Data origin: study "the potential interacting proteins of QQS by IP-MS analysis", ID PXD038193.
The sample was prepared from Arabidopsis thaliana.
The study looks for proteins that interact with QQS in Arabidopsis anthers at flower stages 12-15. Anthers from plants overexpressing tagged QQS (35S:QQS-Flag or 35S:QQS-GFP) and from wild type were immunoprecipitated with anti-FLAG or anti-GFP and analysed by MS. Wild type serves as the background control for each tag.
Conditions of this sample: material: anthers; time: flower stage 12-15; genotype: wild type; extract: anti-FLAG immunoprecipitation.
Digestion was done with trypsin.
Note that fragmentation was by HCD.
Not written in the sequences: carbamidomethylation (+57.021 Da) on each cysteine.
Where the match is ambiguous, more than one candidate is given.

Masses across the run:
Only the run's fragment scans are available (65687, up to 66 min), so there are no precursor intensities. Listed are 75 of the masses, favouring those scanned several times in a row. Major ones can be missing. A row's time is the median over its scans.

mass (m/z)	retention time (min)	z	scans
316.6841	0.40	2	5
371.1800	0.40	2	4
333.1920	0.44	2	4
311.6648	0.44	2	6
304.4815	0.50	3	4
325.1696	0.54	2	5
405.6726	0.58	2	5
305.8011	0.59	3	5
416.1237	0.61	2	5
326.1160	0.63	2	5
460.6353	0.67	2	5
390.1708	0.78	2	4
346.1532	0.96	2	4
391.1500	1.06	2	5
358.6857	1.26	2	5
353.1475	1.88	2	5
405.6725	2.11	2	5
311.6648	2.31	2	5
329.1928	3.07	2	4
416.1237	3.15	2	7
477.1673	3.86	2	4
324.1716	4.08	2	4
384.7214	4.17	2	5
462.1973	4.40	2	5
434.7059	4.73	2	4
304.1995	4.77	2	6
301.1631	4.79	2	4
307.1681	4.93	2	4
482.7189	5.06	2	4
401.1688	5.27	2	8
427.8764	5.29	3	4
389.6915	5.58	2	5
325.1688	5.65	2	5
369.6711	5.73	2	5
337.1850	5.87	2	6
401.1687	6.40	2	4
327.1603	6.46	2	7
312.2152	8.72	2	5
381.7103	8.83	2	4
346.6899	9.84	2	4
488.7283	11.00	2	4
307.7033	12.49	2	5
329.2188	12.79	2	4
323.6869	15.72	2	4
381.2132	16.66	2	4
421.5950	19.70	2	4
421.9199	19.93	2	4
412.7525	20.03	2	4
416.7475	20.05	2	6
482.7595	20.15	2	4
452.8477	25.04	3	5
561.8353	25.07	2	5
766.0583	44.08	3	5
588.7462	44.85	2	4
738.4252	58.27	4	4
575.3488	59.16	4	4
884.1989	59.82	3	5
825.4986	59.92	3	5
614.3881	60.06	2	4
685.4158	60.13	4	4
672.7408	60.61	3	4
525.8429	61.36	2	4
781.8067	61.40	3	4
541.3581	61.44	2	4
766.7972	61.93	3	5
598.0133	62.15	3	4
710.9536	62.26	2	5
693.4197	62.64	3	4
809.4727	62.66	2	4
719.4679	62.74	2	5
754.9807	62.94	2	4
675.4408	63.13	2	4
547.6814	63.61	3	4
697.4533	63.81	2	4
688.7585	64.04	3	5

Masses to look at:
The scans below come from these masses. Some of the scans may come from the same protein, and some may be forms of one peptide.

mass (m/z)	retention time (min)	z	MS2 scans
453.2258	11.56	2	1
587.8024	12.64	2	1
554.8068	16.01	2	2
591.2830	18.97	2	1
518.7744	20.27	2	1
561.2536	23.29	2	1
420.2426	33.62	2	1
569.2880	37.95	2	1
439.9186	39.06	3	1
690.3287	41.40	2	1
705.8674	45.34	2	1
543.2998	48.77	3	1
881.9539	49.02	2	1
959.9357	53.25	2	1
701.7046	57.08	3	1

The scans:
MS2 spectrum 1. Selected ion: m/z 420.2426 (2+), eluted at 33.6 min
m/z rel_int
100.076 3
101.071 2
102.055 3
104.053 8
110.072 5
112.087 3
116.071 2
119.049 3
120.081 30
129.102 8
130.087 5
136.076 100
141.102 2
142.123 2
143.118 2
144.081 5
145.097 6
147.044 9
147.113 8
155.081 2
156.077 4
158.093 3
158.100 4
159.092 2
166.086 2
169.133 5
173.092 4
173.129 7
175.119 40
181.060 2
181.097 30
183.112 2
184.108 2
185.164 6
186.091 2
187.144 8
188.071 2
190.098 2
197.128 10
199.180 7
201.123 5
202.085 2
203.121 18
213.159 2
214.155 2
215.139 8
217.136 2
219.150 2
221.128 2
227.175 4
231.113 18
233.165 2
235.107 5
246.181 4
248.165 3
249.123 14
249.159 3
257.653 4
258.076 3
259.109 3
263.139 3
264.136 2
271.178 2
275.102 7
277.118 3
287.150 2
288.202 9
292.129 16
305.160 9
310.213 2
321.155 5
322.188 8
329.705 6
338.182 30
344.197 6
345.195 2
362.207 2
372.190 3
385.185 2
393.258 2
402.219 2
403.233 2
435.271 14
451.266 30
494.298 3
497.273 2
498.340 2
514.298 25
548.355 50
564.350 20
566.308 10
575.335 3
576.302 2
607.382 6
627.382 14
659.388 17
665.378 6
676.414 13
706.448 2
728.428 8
Call: FSGLFLR [85%]; or GSFFIIR [10%]
Protein: Zeaxanthin epoxidase, chloroplastic (AT9943_LOCUS23288, A0A7G2FQ88)
Identified fragments (first sequence): 175.119 is y1 | 288.202 is y2 | 435.271 is y3 | 548.355 is y4 | 235.107 is b2 | 292.129 is b3 | 158.093 is y1-NH3 | 271.178 is y2-NH3 | 264.136 is a3 | 112.087 is immonium R-NH3 | 120.081 is immonium F

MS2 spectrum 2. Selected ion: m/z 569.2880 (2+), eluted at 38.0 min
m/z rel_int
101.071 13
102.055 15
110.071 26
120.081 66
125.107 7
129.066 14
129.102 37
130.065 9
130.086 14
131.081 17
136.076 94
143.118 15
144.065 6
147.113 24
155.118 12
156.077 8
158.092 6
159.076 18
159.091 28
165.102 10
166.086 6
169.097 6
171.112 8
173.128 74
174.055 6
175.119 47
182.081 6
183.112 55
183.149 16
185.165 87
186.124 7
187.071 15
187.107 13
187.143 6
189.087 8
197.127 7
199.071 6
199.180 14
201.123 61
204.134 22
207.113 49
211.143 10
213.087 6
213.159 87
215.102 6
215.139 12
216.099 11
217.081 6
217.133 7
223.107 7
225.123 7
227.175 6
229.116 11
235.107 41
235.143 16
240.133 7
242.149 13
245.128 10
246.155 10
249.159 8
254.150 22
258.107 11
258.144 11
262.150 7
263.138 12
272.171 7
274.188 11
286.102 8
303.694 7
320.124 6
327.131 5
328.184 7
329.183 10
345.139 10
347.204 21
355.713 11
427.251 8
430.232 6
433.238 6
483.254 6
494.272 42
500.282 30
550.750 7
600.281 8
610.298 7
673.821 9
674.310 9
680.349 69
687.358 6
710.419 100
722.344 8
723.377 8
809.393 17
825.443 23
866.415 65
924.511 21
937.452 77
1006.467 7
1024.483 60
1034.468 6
Call: LSAGEWFTAR [99%]
Protein: Serine/threonine-protein phosphatase 2A 65 kDa regulatory subunit A gamma isoform (PP2AA3, Q38951)
Identified fragments: 175.119 is y1 | 246.155 is y2 | 347.204 is y3 | 494.272 is y4 | 680.349 is y5 | 809.393 is y6 | 866.415 is y7 | 937.452 is y8 | 1024.483 is y9 | 201.123 is b2 | 329.183 is b4 | 158.092 is y1-NH3 | 1006.467 is y9-H2O | 183.112 is b2-H2O | 254.150 is b3-H2O | 173.128 is a2 | 216.099 is int. SAG | 258.107 is int. AGE | 345.139 is int. SAGE | 102.055 is immonium E | 120.081 is immonium F | 159.091 is immonium W

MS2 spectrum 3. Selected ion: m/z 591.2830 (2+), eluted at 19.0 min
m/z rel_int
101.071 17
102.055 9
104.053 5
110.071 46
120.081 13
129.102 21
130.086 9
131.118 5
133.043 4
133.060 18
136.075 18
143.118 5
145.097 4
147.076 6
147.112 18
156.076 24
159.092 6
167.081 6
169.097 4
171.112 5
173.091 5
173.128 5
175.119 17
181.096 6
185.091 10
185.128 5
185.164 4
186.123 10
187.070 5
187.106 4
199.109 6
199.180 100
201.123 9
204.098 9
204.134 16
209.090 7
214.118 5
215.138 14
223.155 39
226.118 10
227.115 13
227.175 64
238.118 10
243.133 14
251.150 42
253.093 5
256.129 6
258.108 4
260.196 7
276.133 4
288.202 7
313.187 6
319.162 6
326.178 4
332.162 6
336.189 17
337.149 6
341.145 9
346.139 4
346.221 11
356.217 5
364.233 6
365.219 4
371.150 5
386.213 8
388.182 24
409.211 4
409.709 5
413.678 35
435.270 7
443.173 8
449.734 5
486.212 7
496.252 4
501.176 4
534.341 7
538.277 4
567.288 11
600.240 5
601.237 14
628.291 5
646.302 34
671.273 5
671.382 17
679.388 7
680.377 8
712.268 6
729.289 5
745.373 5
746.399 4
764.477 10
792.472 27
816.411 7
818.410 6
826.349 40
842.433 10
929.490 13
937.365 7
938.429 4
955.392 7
Call: LLEPQDCVAH [99%]
Protein: Serine/threonine-protein phosphatase 2A 65 kDa regulatory subunit A gamma isoform (PP2AA3, Q38951)
Identified fragments: 156.076 is y1 | 227.115 is y2 | 326.178 is y3 | 486.212 is y4 | 601.237 is y5 | 729.289 is y6 | 826.349 is y7 | 413.678 is y7++ | 955.392 is y8 | 227.175 is b2 | 356.217 is b3 | 712.268 is y6-NH3 | 938.429 is b8-NH3 | 199.180 is a2 | 341.145 is int. PQD | 501.176 is int. PQDC | 600.240 is int. PQDCV | 101.071 is immonium Q | 102.055 is immonium E | 110.071 is immonium H | 133.043 is immonium C(cam)

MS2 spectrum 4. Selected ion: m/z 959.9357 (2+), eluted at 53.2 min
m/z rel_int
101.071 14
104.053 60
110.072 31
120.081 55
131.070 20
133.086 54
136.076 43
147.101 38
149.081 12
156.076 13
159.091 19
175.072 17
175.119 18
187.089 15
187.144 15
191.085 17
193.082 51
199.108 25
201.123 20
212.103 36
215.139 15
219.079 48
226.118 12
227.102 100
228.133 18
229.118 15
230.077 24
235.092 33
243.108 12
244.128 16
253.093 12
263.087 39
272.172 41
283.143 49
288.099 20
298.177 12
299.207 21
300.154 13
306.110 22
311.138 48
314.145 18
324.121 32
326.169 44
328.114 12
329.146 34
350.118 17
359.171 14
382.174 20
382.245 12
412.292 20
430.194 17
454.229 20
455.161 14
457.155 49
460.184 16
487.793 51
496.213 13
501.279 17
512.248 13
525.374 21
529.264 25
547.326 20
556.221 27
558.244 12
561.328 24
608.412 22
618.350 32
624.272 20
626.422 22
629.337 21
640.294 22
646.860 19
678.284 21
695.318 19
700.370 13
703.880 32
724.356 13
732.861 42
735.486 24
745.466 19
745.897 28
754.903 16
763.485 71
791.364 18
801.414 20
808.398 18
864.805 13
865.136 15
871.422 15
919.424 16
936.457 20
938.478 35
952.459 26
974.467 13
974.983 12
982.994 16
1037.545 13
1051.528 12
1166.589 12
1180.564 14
Call: YFANQALQSIDNVMMSS [99%]
Protein: Serine/threonine-protein phosphatase 2A 65 kDa regulatory subunit A gamma isoform (PP2AA3, Q38951)
Identified fragments: 193.082 is y2 | 324.121 is y3 | 455.161 is y4 | 311.138 is b2 | 382.174 is b3 | 496.213 is b4 | 624.272 is b5 | 695.318 is b6 | 808.398 is b7 | 936.457 is b8 | 175.072 is y2-H2O | 306.110 is y3-H2O | 678.284 is b6-NH3 | 791.364 is b7-NH3 | 919.424 is b8-NH3 | 283.143 is a2 | 314.145 is int. ANQ | 329.146 is int. DNV | 350.118 is int. MMS | 430.194 is int. SIDN | 460.184 is int. DNVM | 101.071 is immonium Q | 104.053 is immonium M | 120.081 is immonium F | 136.076 is immonium Y

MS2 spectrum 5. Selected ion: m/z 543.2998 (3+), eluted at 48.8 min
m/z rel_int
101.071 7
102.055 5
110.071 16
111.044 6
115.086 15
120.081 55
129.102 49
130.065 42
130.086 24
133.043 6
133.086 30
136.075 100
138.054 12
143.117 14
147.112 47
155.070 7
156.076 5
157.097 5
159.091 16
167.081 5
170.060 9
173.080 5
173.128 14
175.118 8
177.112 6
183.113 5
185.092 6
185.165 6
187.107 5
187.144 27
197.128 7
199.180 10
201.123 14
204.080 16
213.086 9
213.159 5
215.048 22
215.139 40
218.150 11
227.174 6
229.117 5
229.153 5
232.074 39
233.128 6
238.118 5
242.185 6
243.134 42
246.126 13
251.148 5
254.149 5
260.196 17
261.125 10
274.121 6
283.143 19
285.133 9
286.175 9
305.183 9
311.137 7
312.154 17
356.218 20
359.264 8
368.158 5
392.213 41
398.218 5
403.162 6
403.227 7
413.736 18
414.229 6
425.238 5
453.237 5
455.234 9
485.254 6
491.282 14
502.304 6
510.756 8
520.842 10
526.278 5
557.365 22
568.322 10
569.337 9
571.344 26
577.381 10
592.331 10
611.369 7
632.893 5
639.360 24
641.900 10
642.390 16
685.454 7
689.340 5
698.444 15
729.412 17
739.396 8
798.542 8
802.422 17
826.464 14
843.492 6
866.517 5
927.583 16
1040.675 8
Call: GIFHIAYPSAPDVLK [99%]
Protein: Serine/threonine-protein phosphatase 2A 65 kDa regulatory subunit A gamma isoform (PP2AA3, Q38951)
Identified fragments: 147.112 is y1 | 260.196 is y2 | 359.264 is y3 | 571.344 is y5 | 286.175 is y5++ | 729.412 is y7 | 826.464 is y8 | 413.736 is y8++ | 455.234 is b4 | 568.322 is b5 | 639.360 is b6 | 802.422 is b7 | 129.102 is y1-H2O | 130.086 is y1-NH3 | 242.185 is y2-H2O | 143.117 is a2 | 312.154 is int. PDV | 398.218 is int. IFH | 425.238 is int. PDVL | 110.071 is immonium H | 120.081 is immonium F | 136.075 is immonium Y

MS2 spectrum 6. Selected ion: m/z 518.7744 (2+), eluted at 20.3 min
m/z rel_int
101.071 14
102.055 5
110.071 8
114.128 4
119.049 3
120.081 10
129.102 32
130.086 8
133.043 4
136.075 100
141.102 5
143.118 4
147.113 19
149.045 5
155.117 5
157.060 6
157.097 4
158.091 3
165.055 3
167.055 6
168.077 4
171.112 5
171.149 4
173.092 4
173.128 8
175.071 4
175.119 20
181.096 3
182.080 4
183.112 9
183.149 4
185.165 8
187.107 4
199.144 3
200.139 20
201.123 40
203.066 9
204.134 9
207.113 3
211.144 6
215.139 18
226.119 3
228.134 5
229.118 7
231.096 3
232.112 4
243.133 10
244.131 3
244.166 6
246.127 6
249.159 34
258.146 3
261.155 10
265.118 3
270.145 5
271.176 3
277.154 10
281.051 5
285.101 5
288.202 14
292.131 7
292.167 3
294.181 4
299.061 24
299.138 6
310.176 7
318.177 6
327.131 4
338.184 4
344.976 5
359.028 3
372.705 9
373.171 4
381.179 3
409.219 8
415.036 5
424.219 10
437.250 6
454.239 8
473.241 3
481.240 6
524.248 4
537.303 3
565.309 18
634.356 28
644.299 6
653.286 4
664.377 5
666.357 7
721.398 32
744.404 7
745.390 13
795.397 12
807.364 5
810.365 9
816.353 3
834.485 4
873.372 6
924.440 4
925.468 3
Call: SDIGVQVYR [99%]
Protein: Protein IQ-DOMAIN 31 (IQD31, Q8L4D8)
Identified fragments: 175.119 is y1 | 338.184 is y2 | 437.250 is y3 | 565.309 is y4 | 664.377 is y5 | 721.398 is y6 | 834.485 is y7 | 203.066 is b2 | 373.171 is b4 | 158.091 is y1-NH3 | 175.071 is a2 | 101.071 is immonium Q | 136.075 is immonium Y

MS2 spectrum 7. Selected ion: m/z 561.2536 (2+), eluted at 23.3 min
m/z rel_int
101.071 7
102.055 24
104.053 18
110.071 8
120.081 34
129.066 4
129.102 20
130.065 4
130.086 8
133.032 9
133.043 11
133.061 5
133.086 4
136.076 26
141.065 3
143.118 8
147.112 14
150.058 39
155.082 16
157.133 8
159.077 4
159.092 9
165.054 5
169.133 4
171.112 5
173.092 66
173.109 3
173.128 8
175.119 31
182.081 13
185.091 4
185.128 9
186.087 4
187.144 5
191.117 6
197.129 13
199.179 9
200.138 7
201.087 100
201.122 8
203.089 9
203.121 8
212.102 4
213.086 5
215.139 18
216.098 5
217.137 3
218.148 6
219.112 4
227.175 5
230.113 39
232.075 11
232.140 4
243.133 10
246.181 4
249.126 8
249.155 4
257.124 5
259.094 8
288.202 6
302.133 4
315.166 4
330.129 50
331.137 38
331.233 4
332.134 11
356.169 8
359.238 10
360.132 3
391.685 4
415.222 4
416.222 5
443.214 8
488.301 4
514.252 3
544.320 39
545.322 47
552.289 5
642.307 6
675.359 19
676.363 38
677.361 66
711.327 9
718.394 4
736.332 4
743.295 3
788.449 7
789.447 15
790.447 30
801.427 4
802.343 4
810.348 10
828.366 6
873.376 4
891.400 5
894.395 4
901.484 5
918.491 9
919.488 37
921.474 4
Call: IAEEAGACAVM [80%]
Protein: Pyridoxal 5'-phosphate synthase subunit PDX1.1 (PDX11, O80448) (or a close relative), if the peptide is right
Identified fragments: 150.058 is y1 | 249.126 is y2 | 185.128 is b2 | 443.214 is b4 | 514.252 is b5 | 642.307 is b7 | 802.343 is b8 | 873.376 is b9 | 157.133 is a2 | 102.055 is immonium E | 104.053 is immonium M | 133.043 is immonium C(cam)

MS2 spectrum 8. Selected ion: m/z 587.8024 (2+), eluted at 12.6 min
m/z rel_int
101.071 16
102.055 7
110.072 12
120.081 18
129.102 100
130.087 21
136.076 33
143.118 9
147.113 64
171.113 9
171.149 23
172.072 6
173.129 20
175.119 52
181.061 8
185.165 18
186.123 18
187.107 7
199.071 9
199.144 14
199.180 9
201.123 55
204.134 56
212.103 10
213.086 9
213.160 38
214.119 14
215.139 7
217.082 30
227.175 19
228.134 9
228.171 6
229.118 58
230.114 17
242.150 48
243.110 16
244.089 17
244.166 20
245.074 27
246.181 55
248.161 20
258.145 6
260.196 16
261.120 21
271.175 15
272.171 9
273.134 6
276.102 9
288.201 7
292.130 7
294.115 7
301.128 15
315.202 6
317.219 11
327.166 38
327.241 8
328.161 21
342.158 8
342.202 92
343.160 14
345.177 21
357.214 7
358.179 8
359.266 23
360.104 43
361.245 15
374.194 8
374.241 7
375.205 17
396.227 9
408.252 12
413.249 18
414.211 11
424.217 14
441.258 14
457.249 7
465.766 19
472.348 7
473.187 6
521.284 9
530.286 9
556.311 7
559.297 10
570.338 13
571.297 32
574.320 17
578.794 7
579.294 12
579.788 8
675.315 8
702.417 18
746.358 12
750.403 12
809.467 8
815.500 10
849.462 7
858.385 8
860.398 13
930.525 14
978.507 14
Call: DEDLKEQIGK [99%]
Protein: Ubiquitin C-terminal hydrolase 12 (UBP12, Q9FPT1)
Identified fragments: 147.113 is y1 | 204.134 is y2 | 317.219 is y3 | 574.320 is y5 | 702.417 is y6 | 815.500 is y7 | 408.252 is y7++ | 930.525 is y8 | 465.766 is y8++ | 530.286 is y9++ | 245.074 is b2 | 360.104 is b3 | 473.187 is b4 | 858.385 is b7 | 129.102 is y1-H2O | 130.087 is y1-NH3 | 186.123 is y2-H2O | 187.107 is y2-NH3 | 556.311 is y5-H2O | 457.249 is y8-NH3++ | 521.284 is y9-H2O++ | 217.082 is a2 | 578.794 is precursor-H2O++ | 357.214 is int. DLK | 101.071 is immonium Q | 102.055 is immonium E

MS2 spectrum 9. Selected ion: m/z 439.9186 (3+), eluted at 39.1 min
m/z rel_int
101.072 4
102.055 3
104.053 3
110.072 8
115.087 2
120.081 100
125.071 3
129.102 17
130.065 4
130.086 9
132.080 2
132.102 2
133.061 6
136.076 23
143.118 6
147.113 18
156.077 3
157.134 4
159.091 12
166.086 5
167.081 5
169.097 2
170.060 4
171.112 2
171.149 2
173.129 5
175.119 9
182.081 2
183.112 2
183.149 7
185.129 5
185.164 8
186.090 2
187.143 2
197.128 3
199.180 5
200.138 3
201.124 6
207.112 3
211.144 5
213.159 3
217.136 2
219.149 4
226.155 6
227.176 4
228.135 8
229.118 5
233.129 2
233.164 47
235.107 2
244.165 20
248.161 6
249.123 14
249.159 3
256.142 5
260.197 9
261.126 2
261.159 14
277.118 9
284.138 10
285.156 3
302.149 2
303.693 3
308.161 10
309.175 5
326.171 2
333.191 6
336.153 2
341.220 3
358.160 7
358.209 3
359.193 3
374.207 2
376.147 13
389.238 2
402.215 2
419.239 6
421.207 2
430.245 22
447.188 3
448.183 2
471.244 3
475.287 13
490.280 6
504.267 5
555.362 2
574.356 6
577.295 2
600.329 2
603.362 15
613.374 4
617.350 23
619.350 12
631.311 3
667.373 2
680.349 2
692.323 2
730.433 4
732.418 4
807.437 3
Call: IAAPYDLVVQTK [90%]
Protein: Pyridoxal 5'-phosphate synthase subunit PDX1.1 (PDX11, O80448)
Identified fragments: 147.113 is y1 | 248.161 is y2 | 475.287 is y4 | 574.356 is y5 | 185.129 is b2 | 631.311 is b6 | 129.102 is y1-H2O | 130.086 is y1-NH3 | 358.209 is y3-H2O | 359.193 is y3-NH3 | 157.134 is a2 | 101.072 is immonium Q | 136.076 is immonium Y

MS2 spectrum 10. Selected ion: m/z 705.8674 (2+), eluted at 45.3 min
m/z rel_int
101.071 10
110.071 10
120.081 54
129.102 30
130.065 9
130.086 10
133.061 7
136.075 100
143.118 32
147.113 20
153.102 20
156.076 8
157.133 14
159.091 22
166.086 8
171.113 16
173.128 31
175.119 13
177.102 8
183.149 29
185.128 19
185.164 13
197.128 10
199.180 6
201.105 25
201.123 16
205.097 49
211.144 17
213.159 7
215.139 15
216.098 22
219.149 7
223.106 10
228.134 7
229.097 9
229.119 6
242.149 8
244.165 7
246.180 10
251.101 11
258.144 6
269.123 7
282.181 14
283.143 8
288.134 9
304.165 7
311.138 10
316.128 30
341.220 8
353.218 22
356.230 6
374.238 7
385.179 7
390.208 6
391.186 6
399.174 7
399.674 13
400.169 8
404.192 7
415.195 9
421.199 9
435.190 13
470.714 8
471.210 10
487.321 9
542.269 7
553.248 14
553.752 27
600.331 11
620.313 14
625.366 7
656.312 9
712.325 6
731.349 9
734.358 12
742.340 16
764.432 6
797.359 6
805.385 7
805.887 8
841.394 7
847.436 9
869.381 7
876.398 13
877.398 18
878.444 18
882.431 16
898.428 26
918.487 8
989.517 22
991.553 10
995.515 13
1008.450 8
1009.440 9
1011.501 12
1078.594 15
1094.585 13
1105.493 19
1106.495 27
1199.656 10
Call: LASQLGVGFFDEK [90%]
Protein: Serine/threonine-protein phosphatase 2A 65 kDa regulatory subunit A gamma isoform (PP2AA3, Q38951)
Identified fragments: 147.113 is y1 | 391.186 is y3 | 742.340 is y6 | 898.428 is y8 | 1011.501 is y9 | 185.128 is b2 | 129.102 is y1-H2O | 130.086 is y1-NH3 | 258.144 is y2-H2O | 157.133 is a2 | 244.165 is a3 | 101.071 is immonium Q | 120.081 is immonium F

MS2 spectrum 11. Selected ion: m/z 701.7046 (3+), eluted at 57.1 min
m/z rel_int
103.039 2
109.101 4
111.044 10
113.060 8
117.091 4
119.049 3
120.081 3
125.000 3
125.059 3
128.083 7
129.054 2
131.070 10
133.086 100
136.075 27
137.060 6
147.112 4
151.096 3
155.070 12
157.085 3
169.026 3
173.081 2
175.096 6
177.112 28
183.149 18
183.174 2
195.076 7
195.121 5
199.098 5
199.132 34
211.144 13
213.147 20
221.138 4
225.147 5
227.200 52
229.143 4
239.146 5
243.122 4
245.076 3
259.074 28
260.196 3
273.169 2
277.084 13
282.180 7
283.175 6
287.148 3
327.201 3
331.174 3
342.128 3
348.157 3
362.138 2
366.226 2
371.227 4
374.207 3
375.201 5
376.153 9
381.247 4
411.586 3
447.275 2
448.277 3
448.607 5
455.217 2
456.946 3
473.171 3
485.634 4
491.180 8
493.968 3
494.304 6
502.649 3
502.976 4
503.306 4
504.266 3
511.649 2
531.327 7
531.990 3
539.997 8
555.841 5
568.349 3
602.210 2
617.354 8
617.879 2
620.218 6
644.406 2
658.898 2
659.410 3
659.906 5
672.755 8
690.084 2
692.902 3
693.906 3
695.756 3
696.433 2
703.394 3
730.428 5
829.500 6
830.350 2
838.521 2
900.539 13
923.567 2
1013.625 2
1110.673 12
Call: (ac)-SM(ox)VDEPLYPIAVLIDELK [99%]
Protein: Serine/threonine-protein phosphatase 2A 65 kDa regulatory subunit A gamma isoform (PP2AA3, Q38951)
Identified fragments: 147.112 is y1 | 260.196 is y2 | 195.121 is y3++ | 504.266 is y4 | 617.354 is y5 | 730.428 is y6 | 829.500 is y7 | 900.539 is y8 | 1013.625 is y9 | 1110.673 is y10 | 555.841 is y10++ | 693.906 is y12++ | 277.084 is b2 | 376.153 is b3 | 491.180 is b4 | 620.218 is b5 | 830.350 is b7 | 371.227 is y3-H2O | 259.074 is b2-H2O | 473.171 is b4-H2O | 602.210 is b5-H2O | 348.157 is a3 | 282.180 is int. PIA | 342.128 is int. DEP | 362.138 is int. M(ox)VD | 374.207 is int. PLY | 381.247 is int. PIAV | 136.075 is immonium Y

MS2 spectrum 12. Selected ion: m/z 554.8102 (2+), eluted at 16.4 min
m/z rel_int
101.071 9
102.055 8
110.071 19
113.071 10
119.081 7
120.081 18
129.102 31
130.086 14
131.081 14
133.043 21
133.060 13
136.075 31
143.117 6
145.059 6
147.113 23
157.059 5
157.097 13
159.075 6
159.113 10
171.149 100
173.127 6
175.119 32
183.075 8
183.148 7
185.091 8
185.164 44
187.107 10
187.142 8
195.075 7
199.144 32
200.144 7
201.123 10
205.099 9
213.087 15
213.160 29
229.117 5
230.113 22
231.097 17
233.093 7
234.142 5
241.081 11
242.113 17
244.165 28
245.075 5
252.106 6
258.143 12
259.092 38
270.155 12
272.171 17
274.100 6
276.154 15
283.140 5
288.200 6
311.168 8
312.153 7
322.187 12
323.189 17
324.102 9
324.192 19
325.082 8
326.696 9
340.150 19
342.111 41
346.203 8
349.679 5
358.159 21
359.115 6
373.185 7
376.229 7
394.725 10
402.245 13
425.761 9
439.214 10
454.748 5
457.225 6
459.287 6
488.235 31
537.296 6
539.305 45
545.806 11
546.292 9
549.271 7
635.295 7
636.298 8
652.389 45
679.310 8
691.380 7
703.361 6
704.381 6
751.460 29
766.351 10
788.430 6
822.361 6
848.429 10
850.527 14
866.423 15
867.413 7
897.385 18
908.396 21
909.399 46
Call: EEVVIHNIR [99%]
Protein: Ubiquitin C-terminal hydrolase 12 (UBP12, Q9FPT1)
Identified fragments: 175.119 is y1 | 288.200 is y2 | 402.245 is y3 | 539.305 is y4 | 270.155 is y4++ | 652.389 is y5 | 326.696 is y5++ | 751.460 is y6 | 376.229 is y6++ | 850.527 is y7 | 425.761 is y7++ | 259.092 is b2 | 358.159 is b3 | 457.225 is b4 | 241.081 is b2-H2O | 340.150 is b3-H2O | 439.214 is b4-H2O | 102.055 is a1 | 231.097 is a2 | 545.806 is precursor-H2O++ | 546.292 is precursor-NH3++ | 110.071 is immonium H

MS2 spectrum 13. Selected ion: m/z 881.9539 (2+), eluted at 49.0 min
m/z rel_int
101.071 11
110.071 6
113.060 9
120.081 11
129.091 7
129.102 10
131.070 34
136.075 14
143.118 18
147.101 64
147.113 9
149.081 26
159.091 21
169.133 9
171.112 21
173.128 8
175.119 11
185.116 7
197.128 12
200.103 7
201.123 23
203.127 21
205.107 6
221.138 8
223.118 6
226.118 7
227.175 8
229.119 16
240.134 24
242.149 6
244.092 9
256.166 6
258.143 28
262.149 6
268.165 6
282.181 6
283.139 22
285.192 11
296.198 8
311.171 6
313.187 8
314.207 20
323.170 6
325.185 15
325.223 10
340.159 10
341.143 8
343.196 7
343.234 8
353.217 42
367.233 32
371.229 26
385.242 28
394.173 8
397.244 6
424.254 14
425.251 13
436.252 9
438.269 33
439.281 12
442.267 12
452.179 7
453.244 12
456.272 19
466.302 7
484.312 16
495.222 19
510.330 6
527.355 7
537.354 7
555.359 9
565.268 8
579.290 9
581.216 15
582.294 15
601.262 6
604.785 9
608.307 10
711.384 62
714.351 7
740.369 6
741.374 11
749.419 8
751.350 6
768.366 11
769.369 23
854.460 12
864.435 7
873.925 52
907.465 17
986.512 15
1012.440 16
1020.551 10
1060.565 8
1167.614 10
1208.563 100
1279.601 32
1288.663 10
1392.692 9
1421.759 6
Call: AVSLLAPVMGSEITCSK [99%]
Protein: Serine/threonine-protein phosphatase 2A 65 kDa regulatory subunit A gamma isoform (PP2AA3, Q38951) (or a close relative)
Identified fragments: 147.113 is y1 | 394.173 is y3 | 495.222 is y4 | 608.307 is y5 | 1012.440 is y9 | 1208.563 is y11 | 604.785 is y11++ | 1279.601 is y12 | 1392.692 is y13 | 171.112 is b2 | 258.143 is b3 | 371.229 is b4 | 484.312 is b5 | 129.102 is y1-H2O | 240.134 is b3-H2O | 353.217 is b4-H2O | 466.302 is b5-H2O | 143.118 is a2 | 343.234 is a4 | 268.165 is int. APV | 282.181 is int. LAP | 296.198 is int. SLL-H2O | 314.207 is int. SLL | 385.242 is int. SLLA | 601.262 is int. PVMGSE

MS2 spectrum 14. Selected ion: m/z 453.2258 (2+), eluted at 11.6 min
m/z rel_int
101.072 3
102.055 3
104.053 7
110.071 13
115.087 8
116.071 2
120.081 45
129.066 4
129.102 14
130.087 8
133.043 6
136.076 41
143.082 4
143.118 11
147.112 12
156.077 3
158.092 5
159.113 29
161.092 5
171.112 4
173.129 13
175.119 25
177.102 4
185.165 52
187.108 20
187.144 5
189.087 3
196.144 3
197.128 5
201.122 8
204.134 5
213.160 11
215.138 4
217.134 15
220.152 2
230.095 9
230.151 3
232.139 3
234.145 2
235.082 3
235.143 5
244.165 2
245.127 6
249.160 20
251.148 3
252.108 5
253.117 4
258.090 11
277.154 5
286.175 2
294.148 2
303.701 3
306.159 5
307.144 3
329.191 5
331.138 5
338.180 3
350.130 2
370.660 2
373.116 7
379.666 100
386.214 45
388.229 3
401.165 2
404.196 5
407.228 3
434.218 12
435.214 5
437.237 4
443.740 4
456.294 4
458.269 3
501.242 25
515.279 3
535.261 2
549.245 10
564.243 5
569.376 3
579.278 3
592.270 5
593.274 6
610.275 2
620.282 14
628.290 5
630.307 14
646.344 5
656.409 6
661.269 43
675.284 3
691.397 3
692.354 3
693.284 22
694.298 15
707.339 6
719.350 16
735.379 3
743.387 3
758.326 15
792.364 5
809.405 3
Call: LVEEEMR [90%]
Protein: Pre-mRNA-splicing factor SPF27 homolog (MOS4, Q949S9)
Identified fragments: 175.119 is y1 | 306.159 is y2 | 564.243 is y4 | 693.284 is y5 | 792.364 is y6 | 213.160 is b2 | 158.092 is y1-NH3 | 675.284 is y5-H2O | 185.165 is a2 | 102.055 is immonium E | 104.053 is immonium M
Another precursor seems to contribute: FPCDGPGR (2+, m/z 453.20): 232.139 is y2 | 245.127 is b2 | 329.191 is y3 | 386.214 is y4 | 501.242 is y5 | 661.269 is y6 | 758.326 is y7

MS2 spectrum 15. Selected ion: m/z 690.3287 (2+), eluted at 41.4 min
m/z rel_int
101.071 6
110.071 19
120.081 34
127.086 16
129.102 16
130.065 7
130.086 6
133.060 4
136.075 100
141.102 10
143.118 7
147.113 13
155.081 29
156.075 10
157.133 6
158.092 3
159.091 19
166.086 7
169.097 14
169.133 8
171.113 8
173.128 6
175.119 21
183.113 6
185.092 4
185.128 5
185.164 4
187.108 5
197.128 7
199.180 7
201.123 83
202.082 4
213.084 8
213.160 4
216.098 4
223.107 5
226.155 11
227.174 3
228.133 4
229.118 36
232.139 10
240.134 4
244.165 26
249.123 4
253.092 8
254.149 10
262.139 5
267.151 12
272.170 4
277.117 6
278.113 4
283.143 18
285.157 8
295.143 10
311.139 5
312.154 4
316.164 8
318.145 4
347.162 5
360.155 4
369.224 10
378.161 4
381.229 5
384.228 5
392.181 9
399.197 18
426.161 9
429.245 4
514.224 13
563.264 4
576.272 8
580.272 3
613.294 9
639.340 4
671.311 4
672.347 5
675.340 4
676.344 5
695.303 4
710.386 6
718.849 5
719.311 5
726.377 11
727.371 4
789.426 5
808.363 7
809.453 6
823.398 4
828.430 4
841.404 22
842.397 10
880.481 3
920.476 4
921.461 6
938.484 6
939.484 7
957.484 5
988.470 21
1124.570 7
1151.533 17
Call: DIYFDLVDHDK [99%]
Protein: Ubiquitin C-terminal hydrolase 12 (UBP12, Q9FPT1)
Identified fragments: 147.113 is y1 | 262.139 is y2 | 399.197 is y3 | 514.224 is y4 | 613.294 is y5 | 726.377 is y6 | 841.404 is y7 | 988.470 is y8 | 1151.533 is y9 | 576.272 is y9++ | 229.118 is b2 | 392.181 is b3 | 129.102 is y1-H2O | 130.086 is y1-NH3 | 823.398 is y7-H2O | 201.123 is a2 | 185.164 is int. LV-CO | 213.160 is int. LV | 253.092 is int. DH | 283.143 is int. YF-CO | 311.139 is int. YF | 110.071 is immonium H | 120.081 is immonium F | 136.075 is immonium Y

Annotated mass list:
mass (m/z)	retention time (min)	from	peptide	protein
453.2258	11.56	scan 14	LVEEEMR	MOS4
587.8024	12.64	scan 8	DEDLKEQIGK	UBP12
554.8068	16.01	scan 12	EEVVIHNIR	UBP12
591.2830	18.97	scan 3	LLEPQDCVAH	PP2AA3
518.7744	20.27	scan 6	SDIGVQVYR	IQD31
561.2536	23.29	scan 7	IAEEAGACAVM (uncertain)	PDX11 (or a close relative), if the peptide is right
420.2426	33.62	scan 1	FSGLFLR	Zeaxanthin epoxidase, chloroplastic (A0A7G2FQ88)
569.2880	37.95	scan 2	LSAGEWFTAR	PP2AA3
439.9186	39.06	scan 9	IAAPYDLVVQTK	PDX11
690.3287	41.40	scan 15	DIYFDLVDHDK	UBP12
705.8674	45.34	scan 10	LASQLGVGFFDEK	PP2AA3
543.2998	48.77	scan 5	GIFHIAYPSAPDVLK	PP2AA3
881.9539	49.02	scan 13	AVSLLAPVMGSEITCSK	PP2AA3 (or a close relative)
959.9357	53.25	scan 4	YFANQALQSIDNVMMSS	PP2AA3
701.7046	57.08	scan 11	(ac)-SM(ox)VDEPLYPIAVLIDELK	PP2AA3

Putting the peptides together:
- Scans 2, 3, 4, 5, 10, 11 and 13: 7 peptides of Serine/threonine-protein phosphatase 2A 65 kDa regulatory subunit A gamma isoform (PP2AA3, Q38951). These scans cover residues 2-19, 133-142, 147-161, 232-241, 424-436, 498-514 and 571-587 of its 587 residues. 1 of the peptides could also come from a close relative.
- Scans 8, 12 and 15: 3 peptides of Ubiquitin C-terminal hydrolase 12 (UBP12, Q9FPT1). These scans cover residues 575-595 and 913-921 of its 1116 residues.